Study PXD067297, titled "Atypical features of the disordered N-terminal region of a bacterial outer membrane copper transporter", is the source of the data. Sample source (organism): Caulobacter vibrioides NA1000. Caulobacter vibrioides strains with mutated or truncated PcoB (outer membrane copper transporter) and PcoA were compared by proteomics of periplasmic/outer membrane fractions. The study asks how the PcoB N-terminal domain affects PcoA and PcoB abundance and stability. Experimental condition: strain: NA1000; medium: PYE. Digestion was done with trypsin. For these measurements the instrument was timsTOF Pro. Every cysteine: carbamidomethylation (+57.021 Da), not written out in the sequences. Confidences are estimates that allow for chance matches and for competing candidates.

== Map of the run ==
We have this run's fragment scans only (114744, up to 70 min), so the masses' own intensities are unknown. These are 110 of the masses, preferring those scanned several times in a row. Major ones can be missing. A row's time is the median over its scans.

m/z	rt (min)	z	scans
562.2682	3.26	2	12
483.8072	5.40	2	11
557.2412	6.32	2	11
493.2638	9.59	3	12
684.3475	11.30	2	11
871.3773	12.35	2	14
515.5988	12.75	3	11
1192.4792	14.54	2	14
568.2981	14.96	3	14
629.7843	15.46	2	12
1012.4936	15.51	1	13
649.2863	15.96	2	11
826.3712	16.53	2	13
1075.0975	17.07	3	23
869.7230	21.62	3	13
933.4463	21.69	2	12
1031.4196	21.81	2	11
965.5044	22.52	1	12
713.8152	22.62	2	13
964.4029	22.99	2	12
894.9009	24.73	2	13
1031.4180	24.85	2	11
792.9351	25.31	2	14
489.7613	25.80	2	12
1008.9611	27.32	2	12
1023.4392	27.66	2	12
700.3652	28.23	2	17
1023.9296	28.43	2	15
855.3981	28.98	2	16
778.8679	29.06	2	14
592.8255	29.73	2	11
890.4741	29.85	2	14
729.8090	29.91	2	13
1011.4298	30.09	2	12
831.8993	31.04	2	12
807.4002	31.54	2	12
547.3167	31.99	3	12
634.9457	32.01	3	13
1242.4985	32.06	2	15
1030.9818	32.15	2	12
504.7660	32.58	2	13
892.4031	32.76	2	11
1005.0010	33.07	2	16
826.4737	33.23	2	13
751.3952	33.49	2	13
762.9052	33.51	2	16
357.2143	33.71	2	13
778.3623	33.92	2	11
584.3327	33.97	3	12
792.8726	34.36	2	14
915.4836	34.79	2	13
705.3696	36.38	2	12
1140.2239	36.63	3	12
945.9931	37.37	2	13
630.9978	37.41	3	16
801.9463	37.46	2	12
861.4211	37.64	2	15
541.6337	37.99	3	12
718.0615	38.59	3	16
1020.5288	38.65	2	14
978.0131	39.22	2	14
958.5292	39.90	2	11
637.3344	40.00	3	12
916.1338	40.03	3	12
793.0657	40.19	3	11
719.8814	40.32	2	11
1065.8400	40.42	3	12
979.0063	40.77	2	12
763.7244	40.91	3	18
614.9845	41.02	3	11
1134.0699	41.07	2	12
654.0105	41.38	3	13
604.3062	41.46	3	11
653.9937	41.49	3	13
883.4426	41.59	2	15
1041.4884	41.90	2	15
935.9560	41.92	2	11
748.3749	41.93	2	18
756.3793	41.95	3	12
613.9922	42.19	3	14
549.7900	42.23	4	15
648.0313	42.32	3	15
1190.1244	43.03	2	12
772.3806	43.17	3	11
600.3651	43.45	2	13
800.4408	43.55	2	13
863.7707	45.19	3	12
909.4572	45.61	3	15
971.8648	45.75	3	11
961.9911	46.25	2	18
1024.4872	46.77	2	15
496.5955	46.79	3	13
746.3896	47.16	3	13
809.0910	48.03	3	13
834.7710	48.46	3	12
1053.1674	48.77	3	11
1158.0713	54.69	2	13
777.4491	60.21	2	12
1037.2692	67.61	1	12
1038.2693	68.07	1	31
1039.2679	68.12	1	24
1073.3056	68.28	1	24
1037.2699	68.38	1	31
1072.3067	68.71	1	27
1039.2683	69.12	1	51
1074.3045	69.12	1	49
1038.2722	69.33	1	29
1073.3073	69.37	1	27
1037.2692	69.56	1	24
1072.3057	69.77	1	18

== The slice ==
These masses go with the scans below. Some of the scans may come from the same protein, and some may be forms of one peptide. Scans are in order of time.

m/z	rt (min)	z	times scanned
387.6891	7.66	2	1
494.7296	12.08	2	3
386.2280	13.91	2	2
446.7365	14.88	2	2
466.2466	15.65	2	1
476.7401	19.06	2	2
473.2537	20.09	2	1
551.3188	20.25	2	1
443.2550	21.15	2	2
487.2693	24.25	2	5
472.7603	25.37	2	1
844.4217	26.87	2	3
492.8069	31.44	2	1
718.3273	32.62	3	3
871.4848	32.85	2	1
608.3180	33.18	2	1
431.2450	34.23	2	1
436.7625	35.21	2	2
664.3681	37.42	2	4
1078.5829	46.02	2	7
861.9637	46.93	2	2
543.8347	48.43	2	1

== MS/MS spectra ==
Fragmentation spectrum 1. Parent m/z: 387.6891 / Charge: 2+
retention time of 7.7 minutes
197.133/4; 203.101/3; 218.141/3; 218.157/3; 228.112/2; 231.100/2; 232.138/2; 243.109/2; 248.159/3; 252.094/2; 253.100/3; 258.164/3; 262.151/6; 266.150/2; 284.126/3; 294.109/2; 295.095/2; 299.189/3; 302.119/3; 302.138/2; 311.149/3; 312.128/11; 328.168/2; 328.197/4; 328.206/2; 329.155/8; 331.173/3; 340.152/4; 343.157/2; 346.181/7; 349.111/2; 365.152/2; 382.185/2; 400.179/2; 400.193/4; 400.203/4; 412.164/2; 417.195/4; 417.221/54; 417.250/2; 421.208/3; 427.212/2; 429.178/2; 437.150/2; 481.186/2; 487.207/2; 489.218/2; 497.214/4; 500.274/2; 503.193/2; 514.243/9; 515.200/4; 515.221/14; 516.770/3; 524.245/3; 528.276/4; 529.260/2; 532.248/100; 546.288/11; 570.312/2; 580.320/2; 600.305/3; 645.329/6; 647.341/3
Annotated peaks: y2 232.138 | internal ANG 243.109 | y3-17 329.155 | b3-18 340.152 | y3 346.181 | y4-17 400.193 | y4 417.221 | y5-18 514.243 | y5-17 515.221 | y5 532.248 | y6 645.329
Match: EIDANGR
Estimated confidence: secure
Protein: Carboxypeptidase G2 (CCNA_01677, A0A0H3C8N3)

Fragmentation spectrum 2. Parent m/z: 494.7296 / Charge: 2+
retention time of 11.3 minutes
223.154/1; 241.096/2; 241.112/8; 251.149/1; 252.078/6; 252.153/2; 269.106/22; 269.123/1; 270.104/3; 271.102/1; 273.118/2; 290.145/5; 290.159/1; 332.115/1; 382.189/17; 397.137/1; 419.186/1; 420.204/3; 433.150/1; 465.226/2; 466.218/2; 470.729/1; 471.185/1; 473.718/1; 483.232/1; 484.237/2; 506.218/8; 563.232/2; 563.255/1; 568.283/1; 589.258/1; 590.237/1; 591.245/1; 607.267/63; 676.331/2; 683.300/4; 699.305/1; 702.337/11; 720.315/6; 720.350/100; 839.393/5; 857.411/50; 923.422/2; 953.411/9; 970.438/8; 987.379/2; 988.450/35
Annotated peaks: internal HL-28 223.154 | a2 241.112 | internal HL 251.149 | b2 269.106 | y2-17 273.118 | y2 290.145 | b3 382.189 | y3 419.186 | y7-18^2 420.204 | b4-18 465.226 | b4 483.232 | y4 506.218 | y5-18 589.258 | y5-17 590.237 | y5 607.267 | b6 699.305 | y6-18 702.337 | y6 720.350 | y7-18 839.393 | y7 857.411 | prec 988.450
Match: MHLTSEDR
Estimated confidence: secure
Protein: Carboxypeptidase G2 (CCNA_01677, A0A0H3C8N3)

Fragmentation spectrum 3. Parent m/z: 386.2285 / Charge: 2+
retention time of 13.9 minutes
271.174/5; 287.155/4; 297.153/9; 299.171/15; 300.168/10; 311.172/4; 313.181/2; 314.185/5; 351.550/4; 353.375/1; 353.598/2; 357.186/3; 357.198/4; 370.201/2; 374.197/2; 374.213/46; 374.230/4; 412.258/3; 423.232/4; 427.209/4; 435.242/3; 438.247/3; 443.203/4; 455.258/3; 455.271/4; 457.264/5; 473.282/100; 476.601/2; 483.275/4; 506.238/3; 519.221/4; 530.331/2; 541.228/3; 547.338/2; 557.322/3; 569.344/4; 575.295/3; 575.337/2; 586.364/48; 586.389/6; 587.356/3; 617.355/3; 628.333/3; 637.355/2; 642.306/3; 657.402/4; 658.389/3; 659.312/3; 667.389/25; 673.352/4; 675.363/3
Annotated peaks: a3 271.174 | b3 299.171 | y3-17 300.168 | y4-17 357.186 | y4 374.213 | b5 455.258 | y5 473.282 | y6-17 569.344 | y6 586.364 | y7 657.402
Match: NAIVGAAR
Estimated confidence: secure
Protein: Carboxypeptidase G2 (CCNA_01677, A0A0H3C8N3)

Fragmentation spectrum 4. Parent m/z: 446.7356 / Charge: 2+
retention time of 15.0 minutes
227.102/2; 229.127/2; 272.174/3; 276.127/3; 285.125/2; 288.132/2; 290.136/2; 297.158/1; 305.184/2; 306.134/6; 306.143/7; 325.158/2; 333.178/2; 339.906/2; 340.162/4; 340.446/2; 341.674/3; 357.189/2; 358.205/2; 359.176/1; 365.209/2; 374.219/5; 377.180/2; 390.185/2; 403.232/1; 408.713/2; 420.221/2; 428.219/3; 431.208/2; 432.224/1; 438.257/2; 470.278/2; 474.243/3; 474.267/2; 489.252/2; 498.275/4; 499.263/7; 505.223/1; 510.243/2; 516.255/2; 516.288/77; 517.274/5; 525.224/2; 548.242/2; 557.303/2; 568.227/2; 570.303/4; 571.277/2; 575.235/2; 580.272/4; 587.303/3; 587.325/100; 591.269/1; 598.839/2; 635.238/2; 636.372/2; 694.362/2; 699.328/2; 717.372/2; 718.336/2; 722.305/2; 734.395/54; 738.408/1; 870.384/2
Annotated peaks: y2-17 229.127 | b3-18 288.132 | b3 306.143 | y3-17 357.189 | b4-18 359.176 | y3 374.219 | b4 377.180 | y4-17 428.219 | y5-17 499.263 | y5 516.288 | y6-17 570.303 | y6 587.325 | y7-17 717.372 | y7 734.395
Match: SAFAAAQAR
Estimated confidence: secure
Protein: Oligopeptide transporter (CCNA_02729, A0A0H3CBB6)

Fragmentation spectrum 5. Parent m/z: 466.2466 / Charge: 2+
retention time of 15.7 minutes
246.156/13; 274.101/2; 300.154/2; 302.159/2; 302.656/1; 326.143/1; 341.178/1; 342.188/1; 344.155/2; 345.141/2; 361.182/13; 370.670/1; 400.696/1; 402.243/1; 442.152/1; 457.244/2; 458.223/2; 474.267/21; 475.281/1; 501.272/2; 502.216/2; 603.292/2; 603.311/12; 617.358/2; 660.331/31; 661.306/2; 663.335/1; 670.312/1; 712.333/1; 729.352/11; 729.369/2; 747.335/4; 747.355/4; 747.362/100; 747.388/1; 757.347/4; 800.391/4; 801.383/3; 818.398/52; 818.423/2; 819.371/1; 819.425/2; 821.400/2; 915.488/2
Annotated peaks: y2 246.156 | internal SGE 274.101 | internal GEI 300.154 | y5^2 302.159 | y3-17 344.155 | internal ASGE 345.141 | y3 361.182 | y8-18^2 400.696 | prec-18^2 457.244 | b5 458.223 | y4 474.267 | y5 603.311 | y6 660.331 | y7-18 729.352 | y7 747.362 | y8-18 800.391 | y8 818.398
Match: LASGEIDAR
Estimated confidence: secure
Protein: Carboxypeptidase G2 (CCNA_01677, A0A0H3C8N3)

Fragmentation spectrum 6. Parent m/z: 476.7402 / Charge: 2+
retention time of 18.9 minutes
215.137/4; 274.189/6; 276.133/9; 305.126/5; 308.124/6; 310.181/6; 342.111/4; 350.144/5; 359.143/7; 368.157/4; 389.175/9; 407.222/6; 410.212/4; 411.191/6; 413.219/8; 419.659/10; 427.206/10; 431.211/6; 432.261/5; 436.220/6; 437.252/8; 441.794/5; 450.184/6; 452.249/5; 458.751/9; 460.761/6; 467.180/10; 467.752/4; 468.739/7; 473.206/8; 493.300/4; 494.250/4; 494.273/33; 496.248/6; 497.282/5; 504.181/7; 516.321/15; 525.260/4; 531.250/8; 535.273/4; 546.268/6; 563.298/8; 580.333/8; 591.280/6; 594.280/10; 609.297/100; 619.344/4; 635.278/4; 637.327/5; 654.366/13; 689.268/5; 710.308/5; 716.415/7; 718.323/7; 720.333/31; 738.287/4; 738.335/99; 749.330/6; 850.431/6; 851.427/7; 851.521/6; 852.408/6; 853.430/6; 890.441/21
Annotated peaks: b2 215.137 | b4 431.211 | y5-18 591.280 | y5 609.297 | y6-18 720.333 | y6 738.335 | y7 851.427
Match: TLESEAFR
Estimated confidence: uncertain
Not ruled out: TELSEAFR (outside chance)
These differ by one swap of neighbours.

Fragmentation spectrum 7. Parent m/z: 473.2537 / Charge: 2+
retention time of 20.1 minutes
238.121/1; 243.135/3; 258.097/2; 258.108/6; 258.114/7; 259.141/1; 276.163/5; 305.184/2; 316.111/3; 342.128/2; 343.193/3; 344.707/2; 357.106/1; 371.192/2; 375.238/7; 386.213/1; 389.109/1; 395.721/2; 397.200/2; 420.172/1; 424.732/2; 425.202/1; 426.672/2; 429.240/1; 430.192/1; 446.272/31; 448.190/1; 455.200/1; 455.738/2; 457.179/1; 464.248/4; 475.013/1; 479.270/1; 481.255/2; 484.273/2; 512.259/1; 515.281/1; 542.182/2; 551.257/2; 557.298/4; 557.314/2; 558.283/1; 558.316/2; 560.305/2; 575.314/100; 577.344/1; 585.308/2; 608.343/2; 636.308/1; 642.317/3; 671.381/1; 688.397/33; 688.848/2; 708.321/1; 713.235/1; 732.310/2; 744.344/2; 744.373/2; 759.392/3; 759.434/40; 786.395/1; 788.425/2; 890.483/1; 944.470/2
Annotated peaks: internal LE 243.135 | b3 258.108 | y2-17 259.141 | y2 276.163 | b4 371.192 | y3 375.238 | y4-17 429.240 | y4 446.272 | prec-18^2 464.248 | y5-18 557.298 | y5-17 558.283 | y5 575.314 | y6 688.397 | y7 759.434
Match: GEALEAVTR
Estimated confidence: secure
Protein: Anti-anti sigma factor/receiver protein PhyR (phyR, A0A0H3CBZ6)

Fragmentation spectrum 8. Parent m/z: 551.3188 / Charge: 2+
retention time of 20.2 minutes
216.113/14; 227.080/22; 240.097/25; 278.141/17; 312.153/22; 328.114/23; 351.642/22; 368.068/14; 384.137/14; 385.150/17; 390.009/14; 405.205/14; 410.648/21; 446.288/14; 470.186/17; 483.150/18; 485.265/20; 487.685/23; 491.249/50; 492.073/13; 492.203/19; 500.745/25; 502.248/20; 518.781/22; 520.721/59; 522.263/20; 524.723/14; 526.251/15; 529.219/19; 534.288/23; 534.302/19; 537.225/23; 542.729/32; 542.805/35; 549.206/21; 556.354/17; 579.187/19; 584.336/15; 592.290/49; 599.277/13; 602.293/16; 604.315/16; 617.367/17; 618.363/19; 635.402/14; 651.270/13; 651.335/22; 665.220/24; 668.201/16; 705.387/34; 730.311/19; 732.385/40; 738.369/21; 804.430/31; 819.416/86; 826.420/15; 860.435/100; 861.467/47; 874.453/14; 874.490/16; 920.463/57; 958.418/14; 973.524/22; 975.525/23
Annotated peaks: y3 405.205 | b5 485.265 | prec-17^2 542.805 | b6 584.336 | y5 617.367 | y6 732.385 | y8 860.435 | y9 973.524
Match: KIGADVIETR
Estimated confidence: secure
Protein: Two-component response regulator (CCNA_01362, A0A0H3C740)

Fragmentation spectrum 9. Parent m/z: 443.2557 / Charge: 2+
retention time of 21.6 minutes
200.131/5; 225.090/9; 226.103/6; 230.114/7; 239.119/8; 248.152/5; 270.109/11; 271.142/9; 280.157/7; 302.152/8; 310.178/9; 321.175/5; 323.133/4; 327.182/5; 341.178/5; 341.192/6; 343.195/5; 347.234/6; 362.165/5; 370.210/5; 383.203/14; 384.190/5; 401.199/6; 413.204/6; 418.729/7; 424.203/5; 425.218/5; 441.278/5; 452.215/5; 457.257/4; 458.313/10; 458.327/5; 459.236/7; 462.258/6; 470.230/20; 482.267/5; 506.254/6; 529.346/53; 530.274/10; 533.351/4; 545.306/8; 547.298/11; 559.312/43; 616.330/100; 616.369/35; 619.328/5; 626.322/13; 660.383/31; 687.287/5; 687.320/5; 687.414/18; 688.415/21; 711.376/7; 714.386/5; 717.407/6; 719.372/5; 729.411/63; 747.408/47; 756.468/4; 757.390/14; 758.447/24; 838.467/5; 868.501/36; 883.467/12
Annotated peaks: internal GPD 270.109 | y5^2 280.157 | y3 347.234 | internal PDVT 413.204 | y4 462.258 | y5 559.312 | y6 616.330 | y7 729.411
Match: GVIGPDVTK
Estimated confidence: probable
Protein: Oligopeptide transporter (CCNA_02729, A0A0H3CBB6)

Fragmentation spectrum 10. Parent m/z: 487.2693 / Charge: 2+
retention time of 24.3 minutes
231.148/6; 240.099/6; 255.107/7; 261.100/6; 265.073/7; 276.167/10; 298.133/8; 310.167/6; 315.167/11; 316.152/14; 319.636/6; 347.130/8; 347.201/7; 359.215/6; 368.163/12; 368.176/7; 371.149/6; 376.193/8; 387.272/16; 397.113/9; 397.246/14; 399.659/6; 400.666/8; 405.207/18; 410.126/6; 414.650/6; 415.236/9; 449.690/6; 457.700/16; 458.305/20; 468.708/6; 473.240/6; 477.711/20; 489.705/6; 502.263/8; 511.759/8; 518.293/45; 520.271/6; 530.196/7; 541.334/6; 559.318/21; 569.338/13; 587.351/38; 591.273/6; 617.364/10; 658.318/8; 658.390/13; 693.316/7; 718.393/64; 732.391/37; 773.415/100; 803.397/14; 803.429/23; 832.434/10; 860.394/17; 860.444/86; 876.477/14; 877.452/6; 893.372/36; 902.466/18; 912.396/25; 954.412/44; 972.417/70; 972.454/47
Against scan 8, the neutral mass is about 128.10 Da lighter. The peaks in common include that scan's y3, y5, y6 and y8.
Annotated peaks: y2 276.167 | y3 405.207 | y4 518.293 | a6 541.334 | b6 569.338 | y5 617.364 | y6 732.391 | y7 803.429 | y8 860.444
Match: IGADVIETR
Estimated confidence: secure
Protein: Two-component response regulator (CCNA_01362, A0A0H3C740)

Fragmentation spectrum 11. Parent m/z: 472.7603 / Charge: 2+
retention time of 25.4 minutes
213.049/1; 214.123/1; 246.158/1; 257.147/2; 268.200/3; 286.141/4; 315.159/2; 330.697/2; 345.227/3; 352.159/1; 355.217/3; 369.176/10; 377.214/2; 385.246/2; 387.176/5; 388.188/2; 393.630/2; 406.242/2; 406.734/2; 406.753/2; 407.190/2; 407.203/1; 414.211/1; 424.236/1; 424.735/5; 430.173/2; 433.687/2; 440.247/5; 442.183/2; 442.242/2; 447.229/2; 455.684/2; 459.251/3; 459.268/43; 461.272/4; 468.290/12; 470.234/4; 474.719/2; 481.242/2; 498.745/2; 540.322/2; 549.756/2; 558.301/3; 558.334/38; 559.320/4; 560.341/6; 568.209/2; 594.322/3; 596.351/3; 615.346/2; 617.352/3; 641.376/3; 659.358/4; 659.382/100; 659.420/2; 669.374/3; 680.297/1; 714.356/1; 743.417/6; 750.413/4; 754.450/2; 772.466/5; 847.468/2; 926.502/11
Annotated peaks: y2 246.158 | b3 286.141 | y3 345.227 | b4-18 369.176 | y8-18^2 406.242 | y8-17^2 406.734 | y4-17 442.242 | y4 459.268 | y5 558.334 | y6-18 641.376 | y6 659.382 | y7-18 754.450 | y7 772.466
Match: DGLTVNVAR
Estimated confidence: secure
Protein: Carboxypeptidase G2 (CCNA_01677, A0A0H3C8N3)

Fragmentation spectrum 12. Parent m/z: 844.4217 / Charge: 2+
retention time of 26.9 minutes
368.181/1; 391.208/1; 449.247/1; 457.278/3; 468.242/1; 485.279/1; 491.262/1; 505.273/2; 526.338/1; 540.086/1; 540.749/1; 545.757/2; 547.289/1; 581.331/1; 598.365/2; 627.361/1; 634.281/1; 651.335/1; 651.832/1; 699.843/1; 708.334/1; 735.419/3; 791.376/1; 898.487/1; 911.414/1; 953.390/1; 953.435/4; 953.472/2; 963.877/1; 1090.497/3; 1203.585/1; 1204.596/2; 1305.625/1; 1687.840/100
Annotated peaks: a5 457.278 | b5-17 468.242 | b5 485.279 | y10^2 545.757 | b6-17 581.331 | b6 598.365 | y12^2 651.832 | b7 735.419 | b8 898.487 | y9 953.435 | y10 1090.497 | y11 1203.585
Match: GVTQVIHYDEGVGTGR
Estimated confidence: probable
Protein: Potassium binding protein Kbp (CCNA_02779, A0A0H3C9Z0)

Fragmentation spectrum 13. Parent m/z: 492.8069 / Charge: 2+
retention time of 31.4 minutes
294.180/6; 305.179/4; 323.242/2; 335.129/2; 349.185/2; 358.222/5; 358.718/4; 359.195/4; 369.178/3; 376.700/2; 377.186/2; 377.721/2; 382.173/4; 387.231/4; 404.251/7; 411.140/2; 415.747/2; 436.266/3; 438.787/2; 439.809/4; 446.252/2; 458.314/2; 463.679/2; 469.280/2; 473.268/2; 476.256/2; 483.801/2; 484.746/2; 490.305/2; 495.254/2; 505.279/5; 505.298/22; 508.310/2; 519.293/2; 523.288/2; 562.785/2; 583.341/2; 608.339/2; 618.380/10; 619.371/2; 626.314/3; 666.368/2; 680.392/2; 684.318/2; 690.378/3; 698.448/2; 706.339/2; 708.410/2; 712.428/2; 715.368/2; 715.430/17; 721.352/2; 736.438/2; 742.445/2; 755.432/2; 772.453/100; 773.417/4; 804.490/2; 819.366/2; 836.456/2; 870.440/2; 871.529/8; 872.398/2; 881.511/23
Annotated peaks: y7^2 358.222 | internal ITSG 359.195 | y8-18^2 377.721 | y4-17 387.231 | y4 404.251 | y9^2 436.266 | prec-18^2 483.801 | y5 505.298 | y6 618.380 | y7 715.430 | y8-17 755.432 | y8 772.453 | y9 871.529
Match: LVGPITSGLK
Estimated confidence: secure
Protein: Oligopeptide transporter (CCNA_02729, A0A0H3CBB6)

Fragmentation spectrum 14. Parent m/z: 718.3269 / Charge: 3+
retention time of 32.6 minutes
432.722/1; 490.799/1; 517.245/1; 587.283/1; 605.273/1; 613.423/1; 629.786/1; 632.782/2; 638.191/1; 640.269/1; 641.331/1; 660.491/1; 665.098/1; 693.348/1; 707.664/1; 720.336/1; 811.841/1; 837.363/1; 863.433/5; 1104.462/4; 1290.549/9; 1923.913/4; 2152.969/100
Annotated peaks: y12-18^2 720.336 | y7 863.433 | b11 1104.462 | b12 1290.549 | y16 1923.913 | prec 2152.969
Match: GGDIHSEAEHAWPESFVER
Estimated confidence: uncertain
Protein: Carboxypeptidase G2 (CCNA_01677, A0A0H3C8N3), if the peptide is right

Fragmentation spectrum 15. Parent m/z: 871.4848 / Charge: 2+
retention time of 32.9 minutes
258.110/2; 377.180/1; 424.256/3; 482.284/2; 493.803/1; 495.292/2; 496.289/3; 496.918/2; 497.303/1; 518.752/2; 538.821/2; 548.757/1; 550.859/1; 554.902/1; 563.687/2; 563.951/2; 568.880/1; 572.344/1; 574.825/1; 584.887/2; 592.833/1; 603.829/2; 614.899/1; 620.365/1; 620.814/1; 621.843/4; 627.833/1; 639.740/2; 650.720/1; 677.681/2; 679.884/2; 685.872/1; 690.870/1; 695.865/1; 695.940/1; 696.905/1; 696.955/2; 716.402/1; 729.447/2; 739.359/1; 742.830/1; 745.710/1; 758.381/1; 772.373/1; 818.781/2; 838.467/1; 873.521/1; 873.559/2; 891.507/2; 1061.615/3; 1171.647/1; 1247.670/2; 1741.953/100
Annotated peaks: b6 495.292 | y6 572.344 | y14^2 716.402 | y8 891.507 | y10 1061.615 | y12 1247.670 | prec 1741.953
Match: APAAALGEGLYRPGSLAK
Estimated confidence: probable
Protein: Potassium binding protein Kbp (CCNA_02779, A0A0H3C9Z0)

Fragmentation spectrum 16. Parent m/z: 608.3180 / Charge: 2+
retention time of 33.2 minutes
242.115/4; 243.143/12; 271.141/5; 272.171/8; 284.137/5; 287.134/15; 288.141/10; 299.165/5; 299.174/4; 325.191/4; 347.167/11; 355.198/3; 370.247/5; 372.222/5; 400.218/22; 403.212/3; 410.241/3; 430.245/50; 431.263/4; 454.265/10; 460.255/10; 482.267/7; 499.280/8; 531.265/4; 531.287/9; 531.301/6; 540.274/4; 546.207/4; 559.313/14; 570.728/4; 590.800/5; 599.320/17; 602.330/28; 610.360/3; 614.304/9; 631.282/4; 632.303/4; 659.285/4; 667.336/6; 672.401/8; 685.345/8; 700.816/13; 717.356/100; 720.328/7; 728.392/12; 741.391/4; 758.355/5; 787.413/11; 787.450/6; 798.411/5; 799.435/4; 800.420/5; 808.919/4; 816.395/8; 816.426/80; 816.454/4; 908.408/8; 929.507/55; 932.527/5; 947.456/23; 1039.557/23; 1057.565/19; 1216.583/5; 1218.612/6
Annotated peaks: internal PW 284.137 | b3 287.134 | a4 372.222 | b4 400.218 | y3 430.245 | b5-17 482.267 | b5 499.280 | y4 531.287 | prec-18^2 599.320 | y5 602.330 | b6 614.304 | b7-18 667.336 | b7 685.345 | y6 717.356 | y7-18 798.411 | y7 816.426 | y8 929.507 | y9-18 1039.557 | y9 1057.565
Match: TGQLVDATPWK
Estimated confidence: secure
Protein: Oligopeptide transporter (CCNA_02729, A0A0H3CBB6)
Likely also present: GGGVCDIVLGDR (2+, m/z 609.30): b4 271.141 | y3 347.167 | b7 659.285 | y6 672.401 | y8 947.456

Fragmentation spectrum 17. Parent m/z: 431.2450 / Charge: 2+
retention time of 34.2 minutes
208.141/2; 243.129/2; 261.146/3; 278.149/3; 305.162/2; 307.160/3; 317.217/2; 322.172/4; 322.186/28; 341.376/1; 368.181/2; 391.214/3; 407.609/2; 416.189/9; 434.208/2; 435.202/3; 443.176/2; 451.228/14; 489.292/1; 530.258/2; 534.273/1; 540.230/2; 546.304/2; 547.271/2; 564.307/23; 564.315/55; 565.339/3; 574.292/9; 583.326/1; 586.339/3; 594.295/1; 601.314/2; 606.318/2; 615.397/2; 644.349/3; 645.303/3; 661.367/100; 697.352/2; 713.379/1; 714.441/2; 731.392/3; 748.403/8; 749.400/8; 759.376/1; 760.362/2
Annotated peaks: y2-17 305.162 | y2 322.186 | y3-17 434.208 | y3 451.228 | y4-18 546.304 | y4 564.315 | y5-17 644.349 | y5 661.367 | y6 748.403
Match: LSPLEFR
Estimated confidence: secure
Protein: Two-component response regulator (CCNA_01362, A0A0H3C740)

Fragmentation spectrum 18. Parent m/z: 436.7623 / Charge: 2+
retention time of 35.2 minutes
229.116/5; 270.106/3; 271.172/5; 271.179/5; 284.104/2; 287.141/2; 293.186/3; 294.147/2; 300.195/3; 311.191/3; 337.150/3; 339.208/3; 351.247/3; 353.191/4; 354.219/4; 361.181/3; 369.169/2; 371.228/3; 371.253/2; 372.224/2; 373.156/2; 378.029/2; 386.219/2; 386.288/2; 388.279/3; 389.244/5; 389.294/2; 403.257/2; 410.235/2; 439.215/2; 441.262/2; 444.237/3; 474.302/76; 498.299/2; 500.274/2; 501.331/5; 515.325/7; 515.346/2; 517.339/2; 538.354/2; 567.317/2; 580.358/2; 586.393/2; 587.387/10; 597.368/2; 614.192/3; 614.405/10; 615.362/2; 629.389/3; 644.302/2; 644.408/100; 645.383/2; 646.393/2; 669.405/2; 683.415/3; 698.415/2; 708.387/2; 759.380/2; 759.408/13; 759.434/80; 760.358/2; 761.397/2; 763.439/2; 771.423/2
Annotated peaks: b2 229.116 | y2-17 271.179 | y4 474.302 | b6-18 567.317 | y5 587.387 | y6 644.408 | y7 759.434
Match: LDGLSVLR
Estimated confidence: secure
Protein: Two-component response regulator (CCNA_01362, A0A0H3C740)

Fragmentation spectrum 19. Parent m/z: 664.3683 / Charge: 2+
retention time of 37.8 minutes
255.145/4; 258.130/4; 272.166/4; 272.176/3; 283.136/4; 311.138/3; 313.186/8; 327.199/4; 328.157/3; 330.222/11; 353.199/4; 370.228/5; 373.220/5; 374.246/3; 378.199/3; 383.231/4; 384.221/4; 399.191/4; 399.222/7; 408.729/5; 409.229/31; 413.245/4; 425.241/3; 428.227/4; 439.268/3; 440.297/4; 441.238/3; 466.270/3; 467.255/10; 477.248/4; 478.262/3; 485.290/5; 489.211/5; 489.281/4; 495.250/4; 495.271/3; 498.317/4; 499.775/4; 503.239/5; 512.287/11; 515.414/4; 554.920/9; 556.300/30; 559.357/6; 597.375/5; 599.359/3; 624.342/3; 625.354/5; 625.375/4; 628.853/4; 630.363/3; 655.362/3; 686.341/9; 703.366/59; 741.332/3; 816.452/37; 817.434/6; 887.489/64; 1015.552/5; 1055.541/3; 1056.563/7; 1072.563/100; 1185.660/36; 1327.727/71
Annotated peaks: y2-17 255.145 | y2 272.176 | b4 313.186 | y6^2 408.729 | y3 409.229 | b5 441.238 | b6-17 495.250 | b6 512.287 | y4 556.300 | a7 597.375 | b7 625.375 | y11^2 628.853 | prec-18^2 655.362 | y5-17 686.341 | y5 703.366 | y6 816.452 | y7 887.489 | y8 1015.552 | y9-17 1055.541 | b10 1056.563 | y9 1072.563 | y10 1185.660 | prec 1327.727
Match: AAIGQALFFHPR
Estimated confidence: secure
Protein: Anti-anti sigma factor/receiver protein PhyR (phyR, A0A0H3CBZ6)

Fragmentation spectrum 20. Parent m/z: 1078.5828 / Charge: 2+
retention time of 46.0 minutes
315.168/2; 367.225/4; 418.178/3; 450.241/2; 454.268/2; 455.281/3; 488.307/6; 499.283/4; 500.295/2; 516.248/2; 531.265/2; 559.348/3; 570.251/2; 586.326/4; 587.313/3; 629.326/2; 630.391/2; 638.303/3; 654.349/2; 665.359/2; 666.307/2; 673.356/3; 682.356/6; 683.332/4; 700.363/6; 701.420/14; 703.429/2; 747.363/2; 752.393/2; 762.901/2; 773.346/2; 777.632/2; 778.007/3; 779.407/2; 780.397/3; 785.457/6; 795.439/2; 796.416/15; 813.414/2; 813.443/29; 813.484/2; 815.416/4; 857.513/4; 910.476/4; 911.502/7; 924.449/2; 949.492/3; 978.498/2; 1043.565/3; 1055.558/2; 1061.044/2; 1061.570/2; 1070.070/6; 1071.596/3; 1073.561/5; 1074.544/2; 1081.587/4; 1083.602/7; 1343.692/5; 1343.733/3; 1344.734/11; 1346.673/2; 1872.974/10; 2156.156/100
Annotated peaks: internal VTN 315.168 | y4 488.307 | b5 499.283 | y5 559.348 | b6 586.326 | y6 630.391 | b7-18 682.356 | b7-17 683.332 | b7 700.363 | y7 701.420 | a8 785.457 | b8-18 795.439 | b8-17 796.416 | b8 813.443 | y9 857.513 | b10-18 1055.558 | prec-17^2 1070.070 | b10 1073.561 | y11 1083.602 | y13 1343.733 | y18 1872.974 | prec 2156.156
Match: ALVTNSNLPYPEGVAAAEVLK
Estimated confidence: secure
Protein: Oligopeptide transporter (CCNA_02729, A0A0H3CBB6)

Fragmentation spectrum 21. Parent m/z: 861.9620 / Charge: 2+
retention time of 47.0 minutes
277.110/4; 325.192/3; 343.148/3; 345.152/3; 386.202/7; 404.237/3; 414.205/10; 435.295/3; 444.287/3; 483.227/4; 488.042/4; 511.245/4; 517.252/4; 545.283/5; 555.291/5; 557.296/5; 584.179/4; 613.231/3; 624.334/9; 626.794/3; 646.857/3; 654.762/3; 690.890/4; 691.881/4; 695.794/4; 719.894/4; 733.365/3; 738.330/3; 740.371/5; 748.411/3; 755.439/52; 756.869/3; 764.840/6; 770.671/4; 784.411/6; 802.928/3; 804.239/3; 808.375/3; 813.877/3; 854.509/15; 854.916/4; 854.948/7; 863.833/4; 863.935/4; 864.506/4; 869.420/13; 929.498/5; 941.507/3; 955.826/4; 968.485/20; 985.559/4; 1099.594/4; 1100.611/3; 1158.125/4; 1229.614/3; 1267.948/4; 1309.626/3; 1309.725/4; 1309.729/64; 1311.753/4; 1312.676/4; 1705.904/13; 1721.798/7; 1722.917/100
Annotated peaks: a5 386.202 | b5 414.205 | y4 444.287 | b6 511.245 | b7 624.334 | y12-17^2 646.857 | y13^2 690.890 | y7 755.439 | y8 854.509 | b9 869.420 | b10 968.485 | y9 985.559 | y10 1099.594 | y12 1309.729 | prec 1722.917
Match: IDGGAPLNMVPDVAVVR
Estimated confidence: secure
Protein: Carboxypeptidase G2 (CCNA_01677, A0A0H3C8N3)

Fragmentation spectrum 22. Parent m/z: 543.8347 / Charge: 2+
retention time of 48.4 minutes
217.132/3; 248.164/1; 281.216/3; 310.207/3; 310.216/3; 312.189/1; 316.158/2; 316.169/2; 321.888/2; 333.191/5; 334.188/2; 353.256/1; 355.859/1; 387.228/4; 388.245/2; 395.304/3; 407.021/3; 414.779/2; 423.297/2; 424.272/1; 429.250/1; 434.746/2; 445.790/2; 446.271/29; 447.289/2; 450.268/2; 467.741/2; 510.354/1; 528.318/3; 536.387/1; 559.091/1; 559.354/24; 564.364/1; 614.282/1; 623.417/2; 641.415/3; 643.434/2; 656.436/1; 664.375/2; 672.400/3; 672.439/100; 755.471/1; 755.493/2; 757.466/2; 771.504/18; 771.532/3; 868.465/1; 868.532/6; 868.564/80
Annotated peaks: y3-17 316.158 | b3 316.169 | y3 333.191 | internal PVLI 423.297 | y4-17 429.250 | y4 446.271 | b5 528.318 | y5 559.354 | y6 672.439 | y7 771.504 | y8 868.564
Match: AFPVLILSAR
Estimated confidence: secure
Protein: Two-component response regulator (CCNA_01362, A0A0H3C740)

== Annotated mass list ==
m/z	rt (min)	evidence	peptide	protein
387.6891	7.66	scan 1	EIDANGR	Carboxypeptidase G2 (A0A0H3C8N3)
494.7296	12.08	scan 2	MHLTSEDR	Carboxypeptidase G2 (A0A0H3C8N3)
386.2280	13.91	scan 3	NAIVGAAR	Carboxypeptidase G2 (A0A0H3C8N3)
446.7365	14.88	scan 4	SAFAAAQAR	Oligopeptide transporter (A0A0H3CBB6)
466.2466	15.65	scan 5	LASGEIDAR	Carboxypeptidase G2 (A0A0H3C8N3)
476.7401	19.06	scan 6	TLESEAFR (uncertain)	-
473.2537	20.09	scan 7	GEALEAVTR	phyR
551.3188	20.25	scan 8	KIGADVIETR	Two-component response regulator (A0A0H3C740)
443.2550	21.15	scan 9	GVIGPDVTK	Oligopeptide transporter (A0A0H3CBB6)
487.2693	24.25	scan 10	IGADVIETR	Two-component response regulator (A0A0H3C740)
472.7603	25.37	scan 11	DGLTVNVAR	Carboxypeptidase G2 (A0A0H3C8N3)
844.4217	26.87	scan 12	GVTQVIHYDEGVGTGR	Potassium binding protein Kbp (A0A0H3C9Z0)
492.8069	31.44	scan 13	LVGPITSGLK	Oligopeptide transporter (A0A0H3CBB6)
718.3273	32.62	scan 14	GGDIHSEAEHAWPESFVER (uncertain)	Carboxypeptidase G2 (A0A0H3C8N3), if the peptide is right
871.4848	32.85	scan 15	APAAALGEGLYRPGSLAK	Potassium binding protein Kbp (A0A0H3C9Z0)
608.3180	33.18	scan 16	TGQLVDATPWK	Oligopeptide transporter (A0A0H3CBB6)
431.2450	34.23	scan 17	LSPLEFR	Two-component response regulator (A0A0H3C740)
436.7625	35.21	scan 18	LDGLSVLR	Two-component response regulator (A0A0H3C740)
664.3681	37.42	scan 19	AAIGQALFFHPR	phyR
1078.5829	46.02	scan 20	ALVTNSNLPYPEGVAAAEVLK	Oligopeptide transporter (A0A0H3CBB6)
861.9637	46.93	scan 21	IDGGAPLNMVPDVAVVR	Carboxypeptidase G2 (A0A0H3C8N3)
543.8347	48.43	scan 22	AFPVLILSAR	Two-component response regulator (A0A0H3C740)

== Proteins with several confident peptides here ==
- Scans 1, 2, 3, 5, 11 and 21: 6 peptides of Carboxypeptidase G2 (CCNA_01677, A0A0H3C8N3). These scans cover residues 1-8, 69-75, 228-235, 248-273 and 397-405 of its 414 residues. Scan 14 may belong here too.
- Scans 4, 9, 13, 16 and 20: 5 peptides of Oligopeptide transporter (CCNA_02729, A0A0H3CBB6). These scans cover residues 126-146, 285-303, 407-415 and 444-454 of its 666 residues.
- Scans 7 and 19: 2 peptides of Anti-anti sigma factor/receiver protein PhyR (phyR, A0A0H3CBZ6). These scans cover residues 175-183 and 249-260 of its 266 residues.
- Scans 8, 10, 17, 18 and 22: 5 peptides of Two-component response regulator (CCNA_01362, A0A0H3C740). These scans cover residues 58-65, 73-82, 151-157 and 201-210 of its 222 residues.
- Scans 12 and 15: 2 peptides of Potassium binding protein Kbp (CCNA_02779, A0A0H3C9Z0). These scans cover residues 37-52 and 355-372 of its 454 residues.